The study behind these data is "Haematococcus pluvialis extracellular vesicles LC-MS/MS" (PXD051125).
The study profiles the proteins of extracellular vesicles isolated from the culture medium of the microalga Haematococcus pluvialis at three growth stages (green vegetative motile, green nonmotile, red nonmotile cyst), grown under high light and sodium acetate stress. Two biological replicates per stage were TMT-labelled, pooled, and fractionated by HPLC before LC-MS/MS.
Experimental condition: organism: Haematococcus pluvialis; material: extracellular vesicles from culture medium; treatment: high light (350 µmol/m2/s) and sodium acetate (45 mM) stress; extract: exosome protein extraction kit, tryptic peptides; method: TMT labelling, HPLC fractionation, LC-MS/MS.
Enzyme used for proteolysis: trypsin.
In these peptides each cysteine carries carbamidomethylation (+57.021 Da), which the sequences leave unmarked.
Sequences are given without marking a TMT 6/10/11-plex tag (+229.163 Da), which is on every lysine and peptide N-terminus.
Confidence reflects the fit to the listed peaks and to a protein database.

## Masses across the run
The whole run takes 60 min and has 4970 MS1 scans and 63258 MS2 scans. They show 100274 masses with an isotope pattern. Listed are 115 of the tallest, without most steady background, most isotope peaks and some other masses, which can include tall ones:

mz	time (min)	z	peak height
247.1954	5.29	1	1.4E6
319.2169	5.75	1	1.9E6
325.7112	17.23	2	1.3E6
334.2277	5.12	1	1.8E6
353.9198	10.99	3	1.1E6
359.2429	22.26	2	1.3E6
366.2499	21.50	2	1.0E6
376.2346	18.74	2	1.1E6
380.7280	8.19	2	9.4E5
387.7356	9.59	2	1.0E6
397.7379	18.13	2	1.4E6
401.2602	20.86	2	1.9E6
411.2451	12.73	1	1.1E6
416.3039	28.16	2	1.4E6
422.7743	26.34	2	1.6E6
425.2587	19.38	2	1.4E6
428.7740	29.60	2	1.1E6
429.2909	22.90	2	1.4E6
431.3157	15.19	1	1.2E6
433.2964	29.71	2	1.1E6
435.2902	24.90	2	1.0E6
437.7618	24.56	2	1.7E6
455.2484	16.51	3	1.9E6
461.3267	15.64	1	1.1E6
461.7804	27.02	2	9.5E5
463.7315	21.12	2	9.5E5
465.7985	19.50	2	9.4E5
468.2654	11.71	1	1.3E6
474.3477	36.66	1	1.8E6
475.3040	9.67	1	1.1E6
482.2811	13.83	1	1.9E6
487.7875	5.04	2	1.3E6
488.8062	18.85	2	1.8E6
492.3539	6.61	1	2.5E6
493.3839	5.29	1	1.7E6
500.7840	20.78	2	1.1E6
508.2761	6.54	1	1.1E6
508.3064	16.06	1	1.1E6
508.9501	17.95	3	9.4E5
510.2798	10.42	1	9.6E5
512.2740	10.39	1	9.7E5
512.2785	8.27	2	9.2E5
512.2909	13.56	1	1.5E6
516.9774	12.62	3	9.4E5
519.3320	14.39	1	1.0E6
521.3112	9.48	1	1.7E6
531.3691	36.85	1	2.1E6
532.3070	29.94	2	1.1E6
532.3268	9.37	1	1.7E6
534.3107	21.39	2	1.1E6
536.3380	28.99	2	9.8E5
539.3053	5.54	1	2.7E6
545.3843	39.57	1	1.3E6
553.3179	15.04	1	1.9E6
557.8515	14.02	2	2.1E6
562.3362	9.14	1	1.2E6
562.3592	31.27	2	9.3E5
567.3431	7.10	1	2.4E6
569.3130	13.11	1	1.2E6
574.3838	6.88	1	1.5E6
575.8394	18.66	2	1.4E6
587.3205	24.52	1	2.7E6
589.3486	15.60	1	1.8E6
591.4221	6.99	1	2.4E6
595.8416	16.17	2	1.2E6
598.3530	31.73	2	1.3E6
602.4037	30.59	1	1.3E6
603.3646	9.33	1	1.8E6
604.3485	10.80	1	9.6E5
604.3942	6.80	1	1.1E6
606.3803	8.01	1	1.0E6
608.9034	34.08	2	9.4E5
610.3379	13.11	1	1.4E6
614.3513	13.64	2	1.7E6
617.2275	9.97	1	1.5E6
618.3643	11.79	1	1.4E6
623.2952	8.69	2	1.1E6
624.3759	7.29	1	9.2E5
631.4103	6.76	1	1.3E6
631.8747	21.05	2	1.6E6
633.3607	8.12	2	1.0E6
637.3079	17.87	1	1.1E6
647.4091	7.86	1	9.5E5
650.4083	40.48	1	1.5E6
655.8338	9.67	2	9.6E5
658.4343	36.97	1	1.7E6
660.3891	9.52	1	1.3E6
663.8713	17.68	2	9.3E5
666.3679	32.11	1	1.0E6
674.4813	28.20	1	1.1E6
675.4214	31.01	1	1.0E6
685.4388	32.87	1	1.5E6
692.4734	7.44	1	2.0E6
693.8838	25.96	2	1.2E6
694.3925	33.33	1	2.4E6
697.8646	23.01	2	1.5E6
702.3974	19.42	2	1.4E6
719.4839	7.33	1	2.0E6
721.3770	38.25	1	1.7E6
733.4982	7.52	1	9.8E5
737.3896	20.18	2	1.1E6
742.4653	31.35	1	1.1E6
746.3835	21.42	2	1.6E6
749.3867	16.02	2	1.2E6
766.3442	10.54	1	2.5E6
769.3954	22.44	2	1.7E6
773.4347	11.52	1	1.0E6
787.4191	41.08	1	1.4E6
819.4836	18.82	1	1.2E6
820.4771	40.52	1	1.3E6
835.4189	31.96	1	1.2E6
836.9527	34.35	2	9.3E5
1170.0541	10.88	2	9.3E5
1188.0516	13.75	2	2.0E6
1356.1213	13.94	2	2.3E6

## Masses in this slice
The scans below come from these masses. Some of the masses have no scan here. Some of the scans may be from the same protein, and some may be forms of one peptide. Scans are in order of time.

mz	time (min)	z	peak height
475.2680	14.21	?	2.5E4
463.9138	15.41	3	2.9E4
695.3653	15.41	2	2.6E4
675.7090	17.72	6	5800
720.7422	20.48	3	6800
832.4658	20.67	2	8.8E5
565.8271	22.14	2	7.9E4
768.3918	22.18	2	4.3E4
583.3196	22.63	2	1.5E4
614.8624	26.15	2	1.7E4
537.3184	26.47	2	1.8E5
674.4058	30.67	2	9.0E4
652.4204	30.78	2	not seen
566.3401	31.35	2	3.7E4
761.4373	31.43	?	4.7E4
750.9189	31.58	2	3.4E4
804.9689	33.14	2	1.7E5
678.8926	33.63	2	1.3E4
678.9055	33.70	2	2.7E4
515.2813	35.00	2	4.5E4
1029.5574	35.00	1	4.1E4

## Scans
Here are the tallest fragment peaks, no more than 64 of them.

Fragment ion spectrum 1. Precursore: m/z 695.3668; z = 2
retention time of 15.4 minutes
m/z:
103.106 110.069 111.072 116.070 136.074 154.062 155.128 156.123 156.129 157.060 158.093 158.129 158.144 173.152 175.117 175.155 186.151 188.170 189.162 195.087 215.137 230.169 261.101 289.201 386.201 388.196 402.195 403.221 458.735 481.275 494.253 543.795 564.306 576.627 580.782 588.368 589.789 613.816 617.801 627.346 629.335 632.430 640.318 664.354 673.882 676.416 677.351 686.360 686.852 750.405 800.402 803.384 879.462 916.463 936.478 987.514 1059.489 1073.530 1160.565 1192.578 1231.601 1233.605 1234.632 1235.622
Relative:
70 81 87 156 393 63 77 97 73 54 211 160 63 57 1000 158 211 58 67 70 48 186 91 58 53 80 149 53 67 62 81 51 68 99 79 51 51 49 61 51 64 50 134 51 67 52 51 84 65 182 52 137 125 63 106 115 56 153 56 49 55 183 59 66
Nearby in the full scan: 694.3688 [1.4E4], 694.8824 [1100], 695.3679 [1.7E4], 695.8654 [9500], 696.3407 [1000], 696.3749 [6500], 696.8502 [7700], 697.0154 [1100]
Annotation:
175.12  y(1)
136.07  imm. Y
158.09  y(1)-17
230.17  cleaved tag
750.41  y(6)
1073.53  y(9)
402.20  b(5)^2+
803.38  b(5)
640.32  b(4)
879.46  y(7)
987.51  b(7)
936.48  y(8)
686.36  precursor-18^2+
110.07  imm. H
494.25  b(7)^2+
195.09  internal HG
458.74  b(6)^2+
686.85  precursor-17^2+
916.46  b(6)
289.20  a(1)
403.22  y(3)
386.20  y(3)-17
543.80  b(8)^2+
Best hit: SHGEYIAVER
P(correct): 99%

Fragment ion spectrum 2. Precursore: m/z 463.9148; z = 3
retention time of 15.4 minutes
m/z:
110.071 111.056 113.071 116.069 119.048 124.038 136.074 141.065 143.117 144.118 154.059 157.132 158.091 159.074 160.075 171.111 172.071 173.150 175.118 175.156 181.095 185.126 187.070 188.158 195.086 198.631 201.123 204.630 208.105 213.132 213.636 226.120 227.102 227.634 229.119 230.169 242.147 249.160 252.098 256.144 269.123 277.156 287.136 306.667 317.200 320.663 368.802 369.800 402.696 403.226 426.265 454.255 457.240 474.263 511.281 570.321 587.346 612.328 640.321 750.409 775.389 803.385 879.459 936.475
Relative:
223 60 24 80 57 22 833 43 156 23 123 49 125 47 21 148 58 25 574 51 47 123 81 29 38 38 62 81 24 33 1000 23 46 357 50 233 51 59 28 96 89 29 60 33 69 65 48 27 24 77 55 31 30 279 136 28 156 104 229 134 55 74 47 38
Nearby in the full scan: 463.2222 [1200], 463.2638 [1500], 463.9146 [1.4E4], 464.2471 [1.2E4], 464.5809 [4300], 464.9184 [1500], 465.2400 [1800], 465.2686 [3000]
Same neutral mass as scan 1, at another charge and at about the same time. The peaks in common include that scan's b(4), b(5), y(1), y(3), y(6), y(7) and y(8).
Annotation:
136.07  imm. Y
175.12  y(1)
227.63  b(2)^2+
474.26  y(4)
230.17  cleaved tag
640.32  b(4)
110.07  imm. H
143.12  internal AV-28
587.35  y(5)
171.11  internal AV
511.28  b(3)
750.41  y(6)
158.09  y(1)-17
185.13  internal IA
612.33  a(4)
256.14  b(3)^2+
187.07  internal GE
403.23  y(3)
803.39  b(5)
317.20  b(1)
320.66  b(4)^2+
287.14  y(2)-17
775.39  a(5)
426.27  a(2)
229.12  y(4)-17^2+
157.13  internal IA-28
159.07  internal GE-28
879.46  y(7)
936.48  y(8)
195.09  internal HG
454.26  b(2)
457.24  y(4)-17
570.32  y(5)-17
Best hit: SHGEYIAVER
P(correct): 99%

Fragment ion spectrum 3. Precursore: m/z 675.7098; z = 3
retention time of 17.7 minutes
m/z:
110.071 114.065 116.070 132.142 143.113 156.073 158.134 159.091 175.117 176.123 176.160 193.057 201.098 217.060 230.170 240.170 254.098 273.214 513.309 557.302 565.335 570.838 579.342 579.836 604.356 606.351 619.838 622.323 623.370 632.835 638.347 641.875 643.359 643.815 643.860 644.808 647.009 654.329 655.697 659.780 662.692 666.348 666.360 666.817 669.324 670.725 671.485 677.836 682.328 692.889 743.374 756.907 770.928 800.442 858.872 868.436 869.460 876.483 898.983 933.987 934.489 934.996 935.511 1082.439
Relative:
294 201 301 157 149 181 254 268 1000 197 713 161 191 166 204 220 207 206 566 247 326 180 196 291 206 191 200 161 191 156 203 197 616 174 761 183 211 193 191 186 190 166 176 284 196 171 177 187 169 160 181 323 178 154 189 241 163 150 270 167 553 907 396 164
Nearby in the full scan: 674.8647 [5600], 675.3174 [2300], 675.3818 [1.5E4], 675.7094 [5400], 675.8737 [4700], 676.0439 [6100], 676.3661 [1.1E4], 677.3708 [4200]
Annotation: no assignments
Best hit: no reliable match

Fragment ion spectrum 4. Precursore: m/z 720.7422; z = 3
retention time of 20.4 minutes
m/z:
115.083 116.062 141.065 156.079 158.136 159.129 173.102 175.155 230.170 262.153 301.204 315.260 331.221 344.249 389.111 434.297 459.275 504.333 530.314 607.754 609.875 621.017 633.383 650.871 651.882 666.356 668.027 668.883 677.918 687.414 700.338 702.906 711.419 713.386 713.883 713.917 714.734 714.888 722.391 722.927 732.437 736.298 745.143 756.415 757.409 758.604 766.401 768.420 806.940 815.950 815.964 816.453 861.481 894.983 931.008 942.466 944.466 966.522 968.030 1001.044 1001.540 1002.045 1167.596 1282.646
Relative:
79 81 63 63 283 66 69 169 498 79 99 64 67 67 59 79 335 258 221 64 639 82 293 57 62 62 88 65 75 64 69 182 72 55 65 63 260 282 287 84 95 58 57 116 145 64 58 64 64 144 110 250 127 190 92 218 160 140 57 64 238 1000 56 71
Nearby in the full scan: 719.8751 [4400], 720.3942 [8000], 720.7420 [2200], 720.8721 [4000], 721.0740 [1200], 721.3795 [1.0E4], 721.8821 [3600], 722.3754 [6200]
Annotation:
609.88  y(7)^2+
230.17  cleaved tag
459.28  b(3)
633.38  y(4)
714.89  b(10)^2+
714.73  precursor-18^3+
504.33  y(3)
816.45  y(11)^2+ isotope
530.31  b(4)
942.47  b(8)
894.98  y(13)^2+
702.91  y(9)^2+
815.95  y(11)^2+
861.48  y(6)
756.42  b(6)
301.20  b(1)
732.44  y(5)
344.25  a(2)
806.94  y(11)-18^2+
Best hit: AASAPEADKEVEAGK
P(correct): 99%

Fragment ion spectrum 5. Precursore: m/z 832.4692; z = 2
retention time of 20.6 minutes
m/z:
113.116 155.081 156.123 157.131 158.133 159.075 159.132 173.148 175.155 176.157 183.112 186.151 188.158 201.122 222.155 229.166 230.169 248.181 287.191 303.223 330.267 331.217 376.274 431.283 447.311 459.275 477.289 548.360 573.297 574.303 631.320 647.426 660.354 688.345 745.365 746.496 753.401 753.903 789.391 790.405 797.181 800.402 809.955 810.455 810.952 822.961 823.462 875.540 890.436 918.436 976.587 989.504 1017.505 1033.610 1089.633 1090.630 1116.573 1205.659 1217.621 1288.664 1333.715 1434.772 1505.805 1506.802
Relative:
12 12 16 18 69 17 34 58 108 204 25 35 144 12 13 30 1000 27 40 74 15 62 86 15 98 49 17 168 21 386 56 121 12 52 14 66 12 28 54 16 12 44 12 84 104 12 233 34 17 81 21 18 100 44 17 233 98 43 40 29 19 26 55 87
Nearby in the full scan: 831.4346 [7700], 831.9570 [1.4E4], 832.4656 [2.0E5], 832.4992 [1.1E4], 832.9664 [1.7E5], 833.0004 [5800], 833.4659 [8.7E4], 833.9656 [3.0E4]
Annotation:
230.17  cleaved tag
574.30  b(3)
1090.63  y(9)
823.46  precursor-18^2+
548.36  y(3)
647.43  y(4)
1017.51  b(8)
447.31  y(2)
1116.57  b(9)
376.27  y(1)
918.44  b(7)
303.22  a(1)
746.50  y(5)
331.22  b(1)
631.32  b(4)
789.39  b(6)
688.35  b(5)
459.28  b(2)
1033.61  y(8)
1205.66  y(10)
1217.62  b(10)
875.54  y(6)
1288.66  b(11)
183.11  internal VT-18
976.59  y(7)
1333.72  y(11)
989.50  a(8)
890.44  a(7)
159.08  internal GT
431.28  a(2)
660.35  a(5)
201.12  internal VT
Best hit: TQDGGTEVVTAK
P(correct): 99%

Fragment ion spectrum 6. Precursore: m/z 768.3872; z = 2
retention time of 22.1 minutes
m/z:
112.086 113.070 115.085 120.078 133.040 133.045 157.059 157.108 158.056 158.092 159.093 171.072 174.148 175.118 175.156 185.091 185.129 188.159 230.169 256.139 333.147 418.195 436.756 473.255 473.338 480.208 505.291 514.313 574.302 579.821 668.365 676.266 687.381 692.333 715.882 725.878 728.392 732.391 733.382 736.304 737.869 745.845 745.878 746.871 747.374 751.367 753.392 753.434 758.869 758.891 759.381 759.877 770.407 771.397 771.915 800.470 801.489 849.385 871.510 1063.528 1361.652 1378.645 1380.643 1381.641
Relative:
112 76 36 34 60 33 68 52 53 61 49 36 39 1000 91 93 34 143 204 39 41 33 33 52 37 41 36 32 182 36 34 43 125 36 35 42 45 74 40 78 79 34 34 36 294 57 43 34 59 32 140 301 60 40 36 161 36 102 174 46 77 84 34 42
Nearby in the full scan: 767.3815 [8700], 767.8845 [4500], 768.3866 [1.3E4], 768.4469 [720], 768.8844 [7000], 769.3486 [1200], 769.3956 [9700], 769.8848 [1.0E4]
Annotation:
175.12  y(1)
759.88  precursor-17^2+
230.17  cleaved tag
574.30  b(3)
871.51  b(6)
800.47  b(5)
759.38  precursor-18^2+
687.38  b(4)
112.09  imm. R-17
849.39  y(8)
736.30  y(7)
1361.65  b(11)
158.09  y(1)-17
473.26  b(2)
157.11  y(1)-18
1063.53  y(10)
185.13  internal LA
Best hit: NETILASCGADR
P(correct): 99%

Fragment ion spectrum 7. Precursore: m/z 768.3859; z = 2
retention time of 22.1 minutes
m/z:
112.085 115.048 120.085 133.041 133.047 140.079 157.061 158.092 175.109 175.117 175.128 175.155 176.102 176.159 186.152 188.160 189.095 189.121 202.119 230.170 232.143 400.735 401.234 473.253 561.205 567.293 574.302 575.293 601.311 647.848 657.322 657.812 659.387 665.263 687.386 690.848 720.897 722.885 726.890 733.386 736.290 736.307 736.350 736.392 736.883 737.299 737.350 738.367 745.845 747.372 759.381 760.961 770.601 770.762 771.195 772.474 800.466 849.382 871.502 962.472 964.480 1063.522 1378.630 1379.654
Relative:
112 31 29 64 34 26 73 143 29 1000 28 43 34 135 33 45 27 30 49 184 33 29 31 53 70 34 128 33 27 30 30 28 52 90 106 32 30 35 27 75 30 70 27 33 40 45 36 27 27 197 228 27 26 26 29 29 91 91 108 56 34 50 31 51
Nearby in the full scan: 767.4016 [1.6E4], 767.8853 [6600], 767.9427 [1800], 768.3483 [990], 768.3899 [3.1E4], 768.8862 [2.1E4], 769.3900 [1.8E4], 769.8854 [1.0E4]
Same precursor as scan 6 and at about the same time. The peaks in common include scan 6's b(3), b(4), b(5), b(6), y(1), y(7), y(8) and y(10).
Annotation:
175.12  y(1)
759.38  precursor-18^2+
230.17  cleaved tag
158.09  y(1)-17
574.30  b(3)
112.09  imm. R-17
871.50  b(6)
687.39  b(4)
800.47  b(5)
849.38  y(8)
665.26  y(6)
736.31  y(7)
561.21  y(5)-17
133.04  imm. C(cam)
962.47  y(9)
473.25  b(2)
659.39  a(4)
1063.52  y(10)
772.47  a(5)
Best hit: NETILASCGADR
P(correct): 99%

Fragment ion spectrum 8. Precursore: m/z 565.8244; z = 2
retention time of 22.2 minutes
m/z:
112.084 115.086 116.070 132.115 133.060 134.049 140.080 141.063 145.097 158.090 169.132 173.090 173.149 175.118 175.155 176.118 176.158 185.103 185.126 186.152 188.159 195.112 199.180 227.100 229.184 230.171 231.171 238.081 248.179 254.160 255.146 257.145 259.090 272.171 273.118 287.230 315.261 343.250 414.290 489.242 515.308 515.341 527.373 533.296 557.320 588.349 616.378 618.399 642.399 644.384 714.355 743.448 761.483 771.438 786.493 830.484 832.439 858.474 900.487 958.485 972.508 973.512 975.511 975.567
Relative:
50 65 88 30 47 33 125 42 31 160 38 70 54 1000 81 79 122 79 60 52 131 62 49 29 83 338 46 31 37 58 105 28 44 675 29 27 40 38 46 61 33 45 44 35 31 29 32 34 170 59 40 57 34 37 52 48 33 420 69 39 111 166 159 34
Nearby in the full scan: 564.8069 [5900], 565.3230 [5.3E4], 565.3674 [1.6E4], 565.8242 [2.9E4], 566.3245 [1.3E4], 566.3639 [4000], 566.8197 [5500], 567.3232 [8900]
Annotation:
175.12  y(1)
272.17  y(2)
858.47  b(6)
230.17  cleaved tag
158.09  y(1)-17
255.15  y(2)-17
173.09  internal AT
644.38  b(4)
254.16  y(2)-18
743.45  b(5)
830.48  a(6)
414.29  b(2)
515.34  b(3)
315.26  a(1)
343.25  b(1)
145.10  internal AT-28
Best hit: IATEVDPR isolated at M+1
P(correct): 99%

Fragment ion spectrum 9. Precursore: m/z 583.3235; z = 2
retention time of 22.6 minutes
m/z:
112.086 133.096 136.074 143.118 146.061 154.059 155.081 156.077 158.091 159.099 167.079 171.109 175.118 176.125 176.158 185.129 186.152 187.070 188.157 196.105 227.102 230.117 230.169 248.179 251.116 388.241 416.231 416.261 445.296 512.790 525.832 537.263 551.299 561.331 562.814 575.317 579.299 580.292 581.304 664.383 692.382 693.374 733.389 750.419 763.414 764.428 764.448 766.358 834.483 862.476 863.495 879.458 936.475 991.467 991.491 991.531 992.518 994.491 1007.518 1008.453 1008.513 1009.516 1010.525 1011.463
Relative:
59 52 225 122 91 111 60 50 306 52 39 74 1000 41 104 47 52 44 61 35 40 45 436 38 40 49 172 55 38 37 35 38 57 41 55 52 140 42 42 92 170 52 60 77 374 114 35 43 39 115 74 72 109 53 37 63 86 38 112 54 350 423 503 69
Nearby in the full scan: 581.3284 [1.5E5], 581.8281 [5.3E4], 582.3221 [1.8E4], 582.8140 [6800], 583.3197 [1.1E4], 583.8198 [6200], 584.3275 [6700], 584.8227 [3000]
Relative to scan 1, this peptide measures about 224.09 Da lighter. Recurring here: scan 1's y(1), y(6) and y(7). Moved by the same mass: scan 1's b(4) to 416.23 (b(2) here), b(5) to 579.30 (b(3) here), b(6) to 692.38 (b(4) here), b(7) to 763.41 (b(5) here).
Annotation:
175.12  y(1)
230.17  cleaved tag
763.41  b(5)
158.09  y(1)-17
136.07  imm. Y
416.23  b(2)
692.38  b(4)
579.30  b(3)
862.48  b(6)
664.38  a(4)
750.42  y(6)
879.46  y(7)
991.53  b(7)
733.39  y(6)-17
112.09  imm. R-17
551.30  a(3)
388.24  a(2)
Best hit: GEYIAVER
P(correct): 99%

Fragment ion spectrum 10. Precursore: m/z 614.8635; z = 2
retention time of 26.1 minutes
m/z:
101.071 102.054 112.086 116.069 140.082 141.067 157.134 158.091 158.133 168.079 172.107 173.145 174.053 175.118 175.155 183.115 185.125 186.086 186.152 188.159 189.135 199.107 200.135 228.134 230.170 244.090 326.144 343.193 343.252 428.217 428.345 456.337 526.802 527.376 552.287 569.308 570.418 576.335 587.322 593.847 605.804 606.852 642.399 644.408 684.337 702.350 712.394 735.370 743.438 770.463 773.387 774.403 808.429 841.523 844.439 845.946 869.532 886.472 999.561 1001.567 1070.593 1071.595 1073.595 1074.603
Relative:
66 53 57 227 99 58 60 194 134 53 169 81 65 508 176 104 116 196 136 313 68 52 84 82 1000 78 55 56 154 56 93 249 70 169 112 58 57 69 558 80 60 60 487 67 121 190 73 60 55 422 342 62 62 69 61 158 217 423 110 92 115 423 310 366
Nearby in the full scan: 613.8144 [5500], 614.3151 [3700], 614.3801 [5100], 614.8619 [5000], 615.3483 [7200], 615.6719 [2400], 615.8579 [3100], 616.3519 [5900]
Annotation:
230.17  cleaved tag
587.32  y(5)
175.12  y(1)
642.40  b(4)
886.47  y(8)
770.46  b(5)
773.39  y(7)
456.34  b(2)
869.53  b(6)
158.09  y(1)-17
702.35  y(6)
527.38  b(3)
343.25  b(1)
684.34  y(6)-18
428.35  a(2)
101.07  imm. Q
112.09  imm. R-17
Best hit: LLADQVQGR
P(correct): 99%

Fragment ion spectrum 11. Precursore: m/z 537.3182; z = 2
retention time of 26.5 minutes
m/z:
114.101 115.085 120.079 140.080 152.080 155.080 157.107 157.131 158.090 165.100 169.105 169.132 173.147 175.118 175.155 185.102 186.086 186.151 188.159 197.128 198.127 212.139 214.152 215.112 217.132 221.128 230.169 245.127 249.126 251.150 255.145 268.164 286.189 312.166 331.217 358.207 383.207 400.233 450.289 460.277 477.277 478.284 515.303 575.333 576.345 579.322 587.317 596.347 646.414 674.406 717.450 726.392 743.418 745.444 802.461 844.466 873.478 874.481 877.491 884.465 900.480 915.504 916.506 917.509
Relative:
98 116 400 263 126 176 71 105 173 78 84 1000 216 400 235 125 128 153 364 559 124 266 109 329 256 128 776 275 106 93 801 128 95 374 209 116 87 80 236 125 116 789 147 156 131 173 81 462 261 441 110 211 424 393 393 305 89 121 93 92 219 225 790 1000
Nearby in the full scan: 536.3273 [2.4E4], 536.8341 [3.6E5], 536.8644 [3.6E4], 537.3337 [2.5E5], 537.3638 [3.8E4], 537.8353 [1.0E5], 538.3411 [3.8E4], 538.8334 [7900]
Annotation:
255.15  y(2)-17
478.28  b(2)
230.17  cleaved tag
596.35  y(6)
674.41  b(4)
743.42  y(7)
175.12  y(1)
120.08  imm. F
745.44  b(5)
802.46  b(6)
312.17  y(3)-17
646.41  a(4)
450.29  a(2)
726.39  y(7)-17
331.22  b(1)
158.09  y(1)-17
579.32  y(6)-17
575.33  b(3)
268.16  internal PVA
460.28  b(2)-18
717.45  a(5)
383.21  y(4)-17
400.23  y(4)
157.11  y(1)-18
Best hit: TFPVAGPR
P(correct): 99%

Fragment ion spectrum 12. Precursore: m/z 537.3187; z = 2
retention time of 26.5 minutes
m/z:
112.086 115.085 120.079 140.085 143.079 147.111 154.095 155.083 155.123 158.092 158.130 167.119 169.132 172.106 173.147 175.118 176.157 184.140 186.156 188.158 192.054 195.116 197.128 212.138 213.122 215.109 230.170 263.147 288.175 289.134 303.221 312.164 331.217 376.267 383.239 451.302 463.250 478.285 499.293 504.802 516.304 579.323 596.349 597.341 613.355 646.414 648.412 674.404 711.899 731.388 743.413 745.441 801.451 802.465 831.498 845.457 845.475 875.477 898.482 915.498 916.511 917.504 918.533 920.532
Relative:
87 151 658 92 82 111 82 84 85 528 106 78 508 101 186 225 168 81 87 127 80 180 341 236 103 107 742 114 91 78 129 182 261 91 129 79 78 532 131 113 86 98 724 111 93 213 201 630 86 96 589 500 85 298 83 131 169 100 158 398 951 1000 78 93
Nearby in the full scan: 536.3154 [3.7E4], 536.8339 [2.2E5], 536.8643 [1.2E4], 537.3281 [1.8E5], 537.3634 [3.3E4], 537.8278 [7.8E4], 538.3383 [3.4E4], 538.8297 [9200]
Same precursor as scan 11 and at about the same time. Shared peaks include scan 11's b(1), b(2), b(4), b(5), b(6), y(1), y(6) and y(7).
Annotation:
230.17  cleaved tag
596.35  y(6)
120.08  imm. F
674.40  b(4)
743.41  y(7)
478.29  b(2)
158.09  y(1)-17
745.44  b(5)
802.47  b(6)
331.22  b(1)
175.12  y(1)
646.41  a(4)
312.16  y(3)-17
499.29  y(5)
303.22  a(1)
579.32  y(6)-17
112.09  imm. R-17
Best hit: TFPVAGPR
P(correct): 99%

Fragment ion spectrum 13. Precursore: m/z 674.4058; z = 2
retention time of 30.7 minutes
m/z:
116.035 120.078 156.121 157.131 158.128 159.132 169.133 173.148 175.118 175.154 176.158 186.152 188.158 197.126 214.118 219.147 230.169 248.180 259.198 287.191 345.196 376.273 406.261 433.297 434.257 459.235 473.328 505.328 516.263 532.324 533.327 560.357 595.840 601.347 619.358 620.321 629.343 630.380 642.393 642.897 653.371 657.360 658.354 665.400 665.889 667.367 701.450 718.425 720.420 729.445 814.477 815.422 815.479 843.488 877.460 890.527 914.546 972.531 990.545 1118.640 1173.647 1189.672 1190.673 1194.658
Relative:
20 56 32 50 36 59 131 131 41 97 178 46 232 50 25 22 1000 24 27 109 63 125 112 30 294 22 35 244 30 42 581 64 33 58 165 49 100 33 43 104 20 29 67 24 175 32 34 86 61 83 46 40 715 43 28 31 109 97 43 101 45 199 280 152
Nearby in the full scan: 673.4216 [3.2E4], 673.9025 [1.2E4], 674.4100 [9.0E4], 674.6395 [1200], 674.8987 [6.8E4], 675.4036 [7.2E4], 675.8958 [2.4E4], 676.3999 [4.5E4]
Annotation:
230.17  cleaved tag
815.48  y(5)
533.33  b(3)
434.26  b(2)
505.33  a(3)
665.89  precursor-17^2+
619.36  y(3)
169.13  internal VP-28
376.27  y(1)
406.26  a(2)
914.55  y(6)
287.19  b(1)
972.53  b(7)
718.43  y(4)
729.45  b(5)
601.35  y(3)-18
120.08  imm. F
197.13  internal VP
843.49  b(6)
701.45  a(5)
630.38  b(4)
259.20  a(1)
214.12  internal VN
665.40  precursor-18^2+
Best hit: GFVPVNEK
P(correct): 99%

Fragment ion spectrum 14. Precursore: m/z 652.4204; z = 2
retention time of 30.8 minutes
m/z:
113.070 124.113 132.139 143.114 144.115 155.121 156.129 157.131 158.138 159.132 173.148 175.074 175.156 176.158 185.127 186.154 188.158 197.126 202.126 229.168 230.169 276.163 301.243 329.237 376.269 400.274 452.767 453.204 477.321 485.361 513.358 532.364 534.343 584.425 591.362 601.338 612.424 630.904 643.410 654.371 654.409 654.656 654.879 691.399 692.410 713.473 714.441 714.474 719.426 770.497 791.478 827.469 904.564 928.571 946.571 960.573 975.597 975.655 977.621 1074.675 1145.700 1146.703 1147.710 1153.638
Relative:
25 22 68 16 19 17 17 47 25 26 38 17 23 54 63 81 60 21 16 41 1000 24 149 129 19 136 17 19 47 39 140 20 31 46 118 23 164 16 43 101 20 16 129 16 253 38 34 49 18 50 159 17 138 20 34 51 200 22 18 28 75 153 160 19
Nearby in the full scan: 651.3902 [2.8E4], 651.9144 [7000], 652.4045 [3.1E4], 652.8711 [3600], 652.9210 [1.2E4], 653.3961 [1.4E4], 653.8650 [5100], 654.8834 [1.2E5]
Annotation:
230.17  cleaved tag
692.41  y(5)
975.60  y(8)
612.42  b(4)
791.48  y(6)
301.24  a(1)
513.36  b(3)
904.56  y(7)
400.27  b(2)
329.24  b(1)
591.36  y(4)
770.50  b(6)
477.32  y(2)
643.41  precursor-18^2+
485.36  a(3)
713.47  b(5)
534.34  y(3)
928.57  b(8)
376.27  y(1)
Best hit: VALVTGGTK
P(correct): 99%

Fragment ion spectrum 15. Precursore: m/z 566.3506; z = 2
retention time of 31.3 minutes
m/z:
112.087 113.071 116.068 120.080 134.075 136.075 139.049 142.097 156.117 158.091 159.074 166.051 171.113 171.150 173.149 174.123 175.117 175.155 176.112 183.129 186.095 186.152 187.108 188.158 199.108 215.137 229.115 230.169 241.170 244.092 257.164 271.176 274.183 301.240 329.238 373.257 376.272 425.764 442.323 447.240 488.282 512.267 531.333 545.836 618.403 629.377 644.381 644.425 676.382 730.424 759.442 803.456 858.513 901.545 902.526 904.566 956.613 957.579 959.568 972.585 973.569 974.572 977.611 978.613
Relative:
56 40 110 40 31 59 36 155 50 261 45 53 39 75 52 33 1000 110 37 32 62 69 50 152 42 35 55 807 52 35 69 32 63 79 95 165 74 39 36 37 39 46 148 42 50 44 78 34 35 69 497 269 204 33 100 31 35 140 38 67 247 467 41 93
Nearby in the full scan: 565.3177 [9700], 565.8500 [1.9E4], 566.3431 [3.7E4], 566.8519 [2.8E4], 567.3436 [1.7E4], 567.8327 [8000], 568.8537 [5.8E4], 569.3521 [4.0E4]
Annotation:
175.12  y(1)
230.17  cleaved tag
759.44  b(5)
803.46  y(7)
158.09  y(1)-17
858.51  b(6)
373.26  y(3)
531.33  b(3)
957.58  b(7)
329.24  b(1)
301.24  a(1)
257.16  y(2)-17
274.18  y(2)
112.09  imm. R-17
229.12  internal LD
488.28  y(4)
215.14  internal TL
Best hit: VTTLDVVR
P(correct): 99%

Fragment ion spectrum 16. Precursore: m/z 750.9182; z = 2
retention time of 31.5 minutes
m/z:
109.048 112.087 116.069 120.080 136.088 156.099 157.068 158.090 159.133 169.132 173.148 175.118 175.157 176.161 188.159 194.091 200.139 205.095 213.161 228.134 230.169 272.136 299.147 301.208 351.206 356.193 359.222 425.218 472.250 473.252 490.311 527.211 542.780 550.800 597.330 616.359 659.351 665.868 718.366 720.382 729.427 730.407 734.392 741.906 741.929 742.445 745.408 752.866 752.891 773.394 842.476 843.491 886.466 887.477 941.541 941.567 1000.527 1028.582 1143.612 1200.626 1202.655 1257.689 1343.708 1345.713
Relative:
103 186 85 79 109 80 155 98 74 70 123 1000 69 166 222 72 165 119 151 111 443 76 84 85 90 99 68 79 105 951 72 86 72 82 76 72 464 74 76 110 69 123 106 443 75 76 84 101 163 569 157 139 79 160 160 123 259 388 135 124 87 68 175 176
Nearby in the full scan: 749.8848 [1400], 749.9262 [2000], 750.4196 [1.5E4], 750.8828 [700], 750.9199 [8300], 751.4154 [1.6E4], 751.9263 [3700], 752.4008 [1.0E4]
Annotation:
175.12  y(1)
473.25  b(3)
773.39  b(6)
659.35  b(5)
230.17  cleaved tag
741.91  precursor-18^2+
1028.58  y(9)
1000.53  b(8)
112.09  imm. R-17
200.14  internal NI-28
941.54  y(8)
842.48  y(7)
1143.61  y(10)
1200.63  y(11)
228.13  internal NI
158.09  y(1)-17
301.21  b(1)
886.47  b(7)
272.14  y(2)-17
Best hit: AGDSVNINVLNR
P(correct): 99%

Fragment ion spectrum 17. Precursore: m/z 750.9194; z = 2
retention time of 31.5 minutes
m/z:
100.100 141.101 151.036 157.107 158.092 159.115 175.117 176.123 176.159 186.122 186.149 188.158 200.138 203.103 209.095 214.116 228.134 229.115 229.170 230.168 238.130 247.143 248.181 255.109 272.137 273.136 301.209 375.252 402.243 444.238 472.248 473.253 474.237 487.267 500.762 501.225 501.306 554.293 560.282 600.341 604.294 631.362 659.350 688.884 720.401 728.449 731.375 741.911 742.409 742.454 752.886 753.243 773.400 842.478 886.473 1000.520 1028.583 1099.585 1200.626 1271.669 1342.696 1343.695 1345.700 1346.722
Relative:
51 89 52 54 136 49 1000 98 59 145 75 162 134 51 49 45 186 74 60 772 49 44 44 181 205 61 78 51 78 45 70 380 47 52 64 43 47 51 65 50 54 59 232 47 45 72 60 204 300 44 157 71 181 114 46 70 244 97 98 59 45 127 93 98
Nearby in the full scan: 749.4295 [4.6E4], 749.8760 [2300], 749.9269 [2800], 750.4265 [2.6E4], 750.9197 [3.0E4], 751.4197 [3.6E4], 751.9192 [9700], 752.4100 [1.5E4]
The same precursor as scan 16 and at about the same time. Shared peaks include that scan's b(5), b(6), b(7), b(8), y(1), y(7), y(9) and y(11).
Annotation:
175.12  y(1)
230.17  cleaved tag
473.25  b(3)
742.41  precursor-17^2+
1028.58  y(9)
659.35  b(5)
272.14  y(2)-17
741.91  precursor-18^2+
228.13  internal NI
773.40  b(6)
186.12  internal VN-28
158.09  y(1)-17
200.14  internal NI-28
842.48  y(7)
176.12  y(1) isotope
1200.63  y(11)
1099.59  b(9)
301.21  b(1)
402.24  y(3)
1000.52  b(8)
560.28  b(4)
157.11  y(1)-18
501.31  y(4)
886.47  b(7)
214.12  internal VN
Best hit: AGDSVNINVLNR
P(correct): 99%

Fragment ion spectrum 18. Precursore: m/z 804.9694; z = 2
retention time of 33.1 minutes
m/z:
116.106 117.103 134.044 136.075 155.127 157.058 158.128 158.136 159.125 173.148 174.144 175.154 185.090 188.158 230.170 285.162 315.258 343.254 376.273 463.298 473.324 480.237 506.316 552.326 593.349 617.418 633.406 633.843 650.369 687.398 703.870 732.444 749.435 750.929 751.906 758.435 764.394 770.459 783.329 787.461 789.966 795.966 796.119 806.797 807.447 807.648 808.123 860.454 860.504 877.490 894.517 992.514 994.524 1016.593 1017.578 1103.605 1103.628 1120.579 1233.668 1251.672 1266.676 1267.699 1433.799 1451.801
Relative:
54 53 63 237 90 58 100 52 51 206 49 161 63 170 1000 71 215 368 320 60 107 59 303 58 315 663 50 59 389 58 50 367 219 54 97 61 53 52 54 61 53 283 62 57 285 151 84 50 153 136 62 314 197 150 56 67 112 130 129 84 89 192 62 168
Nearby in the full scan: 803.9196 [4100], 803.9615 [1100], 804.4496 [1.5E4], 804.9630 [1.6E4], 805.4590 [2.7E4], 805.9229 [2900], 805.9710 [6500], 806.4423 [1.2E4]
Annotation:
230.17  cleaved tag
617.42  y(3)
650.37  b(4)
343.25  b(1)
732.44  y(4)
376.27  y(1)
593.35  b(3)
992.51  b(7)
506.32  b(2)
795.97  precursor-18^2+
136.08  imm. Y
749.44  b(5)
315.26  a(1)
860.50  y(5)
1016.59  y(7)
877.49  b(6)
1120.58  b(8)
1233.67  b(9)
1103.63  y(8)
1266.68  y(9)
633.84  y(9)^2+
552.33  y(8)^2+
Best hit: IYSGVQDQLK
P(correct): 99%

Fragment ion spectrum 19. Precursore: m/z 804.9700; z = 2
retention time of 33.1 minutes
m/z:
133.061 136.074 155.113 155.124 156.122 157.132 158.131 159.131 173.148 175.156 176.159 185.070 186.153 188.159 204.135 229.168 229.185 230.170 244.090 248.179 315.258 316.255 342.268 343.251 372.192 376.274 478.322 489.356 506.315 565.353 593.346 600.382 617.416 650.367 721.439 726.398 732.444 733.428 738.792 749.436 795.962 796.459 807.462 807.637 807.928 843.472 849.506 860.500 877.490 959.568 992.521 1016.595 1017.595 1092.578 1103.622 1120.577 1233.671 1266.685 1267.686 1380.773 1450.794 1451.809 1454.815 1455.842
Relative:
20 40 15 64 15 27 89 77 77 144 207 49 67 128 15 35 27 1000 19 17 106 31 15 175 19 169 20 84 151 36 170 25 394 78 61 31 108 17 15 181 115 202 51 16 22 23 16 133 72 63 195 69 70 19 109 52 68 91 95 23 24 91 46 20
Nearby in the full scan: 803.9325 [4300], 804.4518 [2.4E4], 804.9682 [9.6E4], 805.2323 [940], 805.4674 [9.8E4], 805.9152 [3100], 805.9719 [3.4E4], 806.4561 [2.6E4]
The same precursor as scan 18 and at about the same time. The peaks in common include that scan's b(9), y(1), y(3), y(4), y(5), y(7), y(8) and y(9).
Annotation:
230.17  cleaved tag
617.42  y(3)
796.46  precursor-17^2+
992.52  b(7)
749.44  b(5)
343.25  b(1)
593.35  b(3)
376.27  y(1)
506.32  b(2)
860.50  y(5)
795.96  precursor-18^2+
1103.62  y(8)
732.44  y(4)
315.26  a(1)
1267.69  y(9) isotope
1266.69  y(9)
489.36  y(2)
650.37  b(4)
877.49  b(6)
1017.60  y(7) isotope
1016.60  y(7)
1233.67  b(9)
959.57  y(6)
721.44  a(5)
1120.58  b(8)
136.07  imm. Y
565.35  a(3)
843.47  y(5)-17
478.32  a(2)
1092.58  a(8)
244.09  internal QD
Best hit: IYSGVQDQLK
P(correct): 99%

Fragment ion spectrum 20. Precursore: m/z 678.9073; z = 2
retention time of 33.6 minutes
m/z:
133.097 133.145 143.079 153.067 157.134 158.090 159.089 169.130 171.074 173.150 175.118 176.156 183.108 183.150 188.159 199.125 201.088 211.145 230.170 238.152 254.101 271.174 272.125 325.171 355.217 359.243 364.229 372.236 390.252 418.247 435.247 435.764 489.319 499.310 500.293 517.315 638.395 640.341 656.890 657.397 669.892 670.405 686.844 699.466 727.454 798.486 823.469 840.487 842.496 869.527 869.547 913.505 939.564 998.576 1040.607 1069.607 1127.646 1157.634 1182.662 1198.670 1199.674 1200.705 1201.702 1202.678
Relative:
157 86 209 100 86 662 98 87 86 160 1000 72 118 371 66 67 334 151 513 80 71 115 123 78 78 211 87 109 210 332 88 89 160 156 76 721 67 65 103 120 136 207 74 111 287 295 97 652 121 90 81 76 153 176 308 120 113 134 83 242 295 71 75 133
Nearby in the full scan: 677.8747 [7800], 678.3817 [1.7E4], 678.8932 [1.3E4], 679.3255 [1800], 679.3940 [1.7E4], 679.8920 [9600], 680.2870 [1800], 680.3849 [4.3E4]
Annotation:
175.12  y(1)
517.32  b(3)
158.09  y(1)-17
840.49  y(8)
230.17  cleaved tag
183.15  internal PI-28
201.09  internal AE
418.25  b(2)
1040.61  y(10)
798.49  b(6)
727.45  b(5)
359.24  y(3)
390.25  a(2)
670.41  precursor-17^2+
998.58  b(8)
489.32  a(3)
499.31  b(3)-18
939.56  y(9)
211.15  internal PI
669.89  precursor-18^2+
272.13  internal AAE
1069.61  b(9)
271.17  y(2)-17
823.47  y(8)-17
869.53  b(7)
Best hit: STVPIAAEALR
P(correct): 99%

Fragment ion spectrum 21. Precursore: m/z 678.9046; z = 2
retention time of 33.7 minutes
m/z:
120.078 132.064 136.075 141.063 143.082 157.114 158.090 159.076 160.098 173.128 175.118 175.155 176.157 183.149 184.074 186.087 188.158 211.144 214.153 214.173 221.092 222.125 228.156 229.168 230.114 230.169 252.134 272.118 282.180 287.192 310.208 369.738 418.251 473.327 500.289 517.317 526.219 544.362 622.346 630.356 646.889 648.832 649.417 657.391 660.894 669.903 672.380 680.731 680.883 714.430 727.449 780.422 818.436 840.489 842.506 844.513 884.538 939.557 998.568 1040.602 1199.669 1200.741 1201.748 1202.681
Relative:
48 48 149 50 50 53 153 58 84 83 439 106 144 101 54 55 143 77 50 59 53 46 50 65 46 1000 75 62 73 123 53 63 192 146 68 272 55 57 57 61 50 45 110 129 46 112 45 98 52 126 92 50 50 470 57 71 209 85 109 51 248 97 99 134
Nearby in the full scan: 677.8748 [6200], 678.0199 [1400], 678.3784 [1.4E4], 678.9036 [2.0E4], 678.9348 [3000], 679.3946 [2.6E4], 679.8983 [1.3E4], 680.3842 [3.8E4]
The same precursor as scan 20 and at about the same time. Recurring here: scan 20's b(2), b(3), b(5), b(8), y(1), y(8), y(9) and y(10).
Annotation:
230.17  cleaved tag
840.49  y(8)
175.12  y(1)
517.32  b(3)
418.25  b(2)
158.09  y(1)-17
669.90  precursor-18^2+
998.57  b(8)
727.45  b(5)
939.56  y(9)
282.18  internal PIA
630.36  y(6)
1040.60  y(10)
Best hit: STVPIAAEALR
P(correct): 99%

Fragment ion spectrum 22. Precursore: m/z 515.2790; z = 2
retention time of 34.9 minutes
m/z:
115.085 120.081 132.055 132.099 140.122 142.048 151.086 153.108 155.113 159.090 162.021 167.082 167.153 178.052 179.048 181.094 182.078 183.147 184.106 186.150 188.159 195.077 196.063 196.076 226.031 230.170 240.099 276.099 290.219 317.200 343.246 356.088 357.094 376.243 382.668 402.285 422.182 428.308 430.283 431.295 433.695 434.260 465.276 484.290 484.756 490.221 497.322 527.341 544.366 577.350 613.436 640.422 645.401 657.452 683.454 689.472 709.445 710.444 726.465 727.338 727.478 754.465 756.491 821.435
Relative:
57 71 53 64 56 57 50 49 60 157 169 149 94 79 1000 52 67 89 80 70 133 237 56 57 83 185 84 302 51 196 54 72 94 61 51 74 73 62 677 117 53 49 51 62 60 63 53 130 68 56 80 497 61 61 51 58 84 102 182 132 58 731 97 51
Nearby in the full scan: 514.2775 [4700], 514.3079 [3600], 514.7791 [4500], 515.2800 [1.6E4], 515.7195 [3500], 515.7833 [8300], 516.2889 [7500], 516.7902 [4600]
Annotation:
179.05  y(1)
754.47  b(5)
430.28  b(2)
640.42  b(4)
276.10  y(2)
317.20  b(1)
230.17  cleaved tag
726.47  a(5)
527.34  b(3)
402.29  a(2)
Best hit: SLPINPC
P(correct): 99%

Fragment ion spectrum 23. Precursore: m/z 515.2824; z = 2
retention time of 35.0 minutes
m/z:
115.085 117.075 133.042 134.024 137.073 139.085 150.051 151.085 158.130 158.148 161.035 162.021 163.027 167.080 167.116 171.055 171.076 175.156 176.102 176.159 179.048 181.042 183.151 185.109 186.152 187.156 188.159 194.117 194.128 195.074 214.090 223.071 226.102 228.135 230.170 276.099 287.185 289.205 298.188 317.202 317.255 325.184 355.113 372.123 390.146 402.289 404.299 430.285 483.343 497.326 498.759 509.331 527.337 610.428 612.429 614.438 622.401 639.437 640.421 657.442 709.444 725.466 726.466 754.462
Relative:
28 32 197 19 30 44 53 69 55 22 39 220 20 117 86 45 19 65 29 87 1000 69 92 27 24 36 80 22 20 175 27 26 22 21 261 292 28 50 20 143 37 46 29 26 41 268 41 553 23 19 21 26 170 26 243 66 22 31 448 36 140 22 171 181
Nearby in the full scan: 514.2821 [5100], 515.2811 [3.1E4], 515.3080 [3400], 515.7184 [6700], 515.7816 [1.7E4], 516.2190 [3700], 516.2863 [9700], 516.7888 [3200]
Same precursor as scan 22 and at about the same time. Shared peaks include that scan's b(1), b(2), b(3), b(4), b(5), y(1) and y(2).
Annotation:
179.05  y(1)
430.29  b(2)
640.42  b(4)
276.10  y(2)
402.29  a(2)
230.17  cleaved tag
612.43  a(4)
133.04  imm. C(cam)
754.46  b(5)
726.47  a(5)
527.34  b(3)
317.20  b(1)
289.21  a(1)
325.18  internal PIN
390.15  y(3)
161.04  y(1)-18
509.33  b(3)-18
228.14  internal IN
Best hit: SLPINPC
P(correct): 98%

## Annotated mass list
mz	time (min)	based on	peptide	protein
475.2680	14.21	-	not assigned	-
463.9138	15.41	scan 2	SHGEYIAVER	AMP-binding domain-containing protein (A0A699Z7F5)
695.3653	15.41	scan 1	SHGEYIAVER	AMP-binding domain-containing protein (A0A699Z7F5)
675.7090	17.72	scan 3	not assigned	-
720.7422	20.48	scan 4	AASAPEADKEVEAGK	DEK_C domain-containing protein (A0A699YTS0)
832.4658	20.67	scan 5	TQDGGTEVVTAK	Malate dehydrogenase (A0A699Y9B5)
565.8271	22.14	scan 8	IATEVDPR isolated at M+1	Transaldolase (A0A699YDG1)
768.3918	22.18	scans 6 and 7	NETILASCGADR	WD-40 repeat-containing protein MSI1 (A0A699ZX37)
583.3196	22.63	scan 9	GEYIAVER	AMP-binding domain-containing protein (A0A699Z7F5)
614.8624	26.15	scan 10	LLADQVQGR	Transaldolase (A0A699YDG1)
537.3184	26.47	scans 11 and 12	TFPVAGPR	CAP10 domain-containing protein (A0A699YYI2)
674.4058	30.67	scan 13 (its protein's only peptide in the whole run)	GFVPVNEK	Dihydrolipoyl dehydrogenase (A0A6A0A5W8) (rests on one peptide)
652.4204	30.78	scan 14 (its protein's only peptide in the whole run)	VALVTGGTK	Tropinone reductase (A0A699YCM7) (rests on one peptide)
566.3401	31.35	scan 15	VTTLDVVR	Malate dehydrogenase (A0A699Y9B5)
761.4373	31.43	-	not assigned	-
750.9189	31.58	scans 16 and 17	AGDSVNINVLNR	ALA-interacting subunit (A0A699YV49)
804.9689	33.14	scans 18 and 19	IYSGVQDQLK	AMP-binding domain-containing protein (A0A699Z7F5)
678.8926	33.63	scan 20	STVPIAAEALR	Malate dehydrogenase (A0A699Y9B5)
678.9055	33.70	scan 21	STVPIAAEALR	Malate dehydrogenase (A0A699Y9B5)
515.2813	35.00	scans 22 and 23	SLPINPC	ALA-interacting subunit (A0A699YV49)
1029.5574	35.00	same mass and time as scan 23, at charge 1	SLPINPC	ALA-interacting subunit (A0A699YV49)

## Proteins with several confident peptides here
- Scans 1, 2, 9, 18 and 19: 3 peptides of AMP-binding domain-containing protein (HaLaN_10898, A0A699Z7F5, Haematococcus lacustris). These scans cover residues 48-57 and 117-126 of its 254 residues.
- Scans 5, 15, 20 and 21: 3 peptides of Malate dehydrogenase (HaLaN_00470, A0A699Y9B5, Haematococcus lacustris). These scans cover residues 146-156, 169-176 and 230-241 of its 336 residues.
- Scans 8 and 10: 2 peptides of Transaldolase (HaLaN_02210, A0A699YDG1, Haematococcus lacustris). These scans cover residues 12-28 of its 100 residues.
- Scans 16, 17, 22 and 23: 2 peptides of ALA-interacting subunit (HaLaN_06286, A0A699YV49, Haematococcus lacustris). These scans cover residues 158-164 and 262-273 of its 336 residues.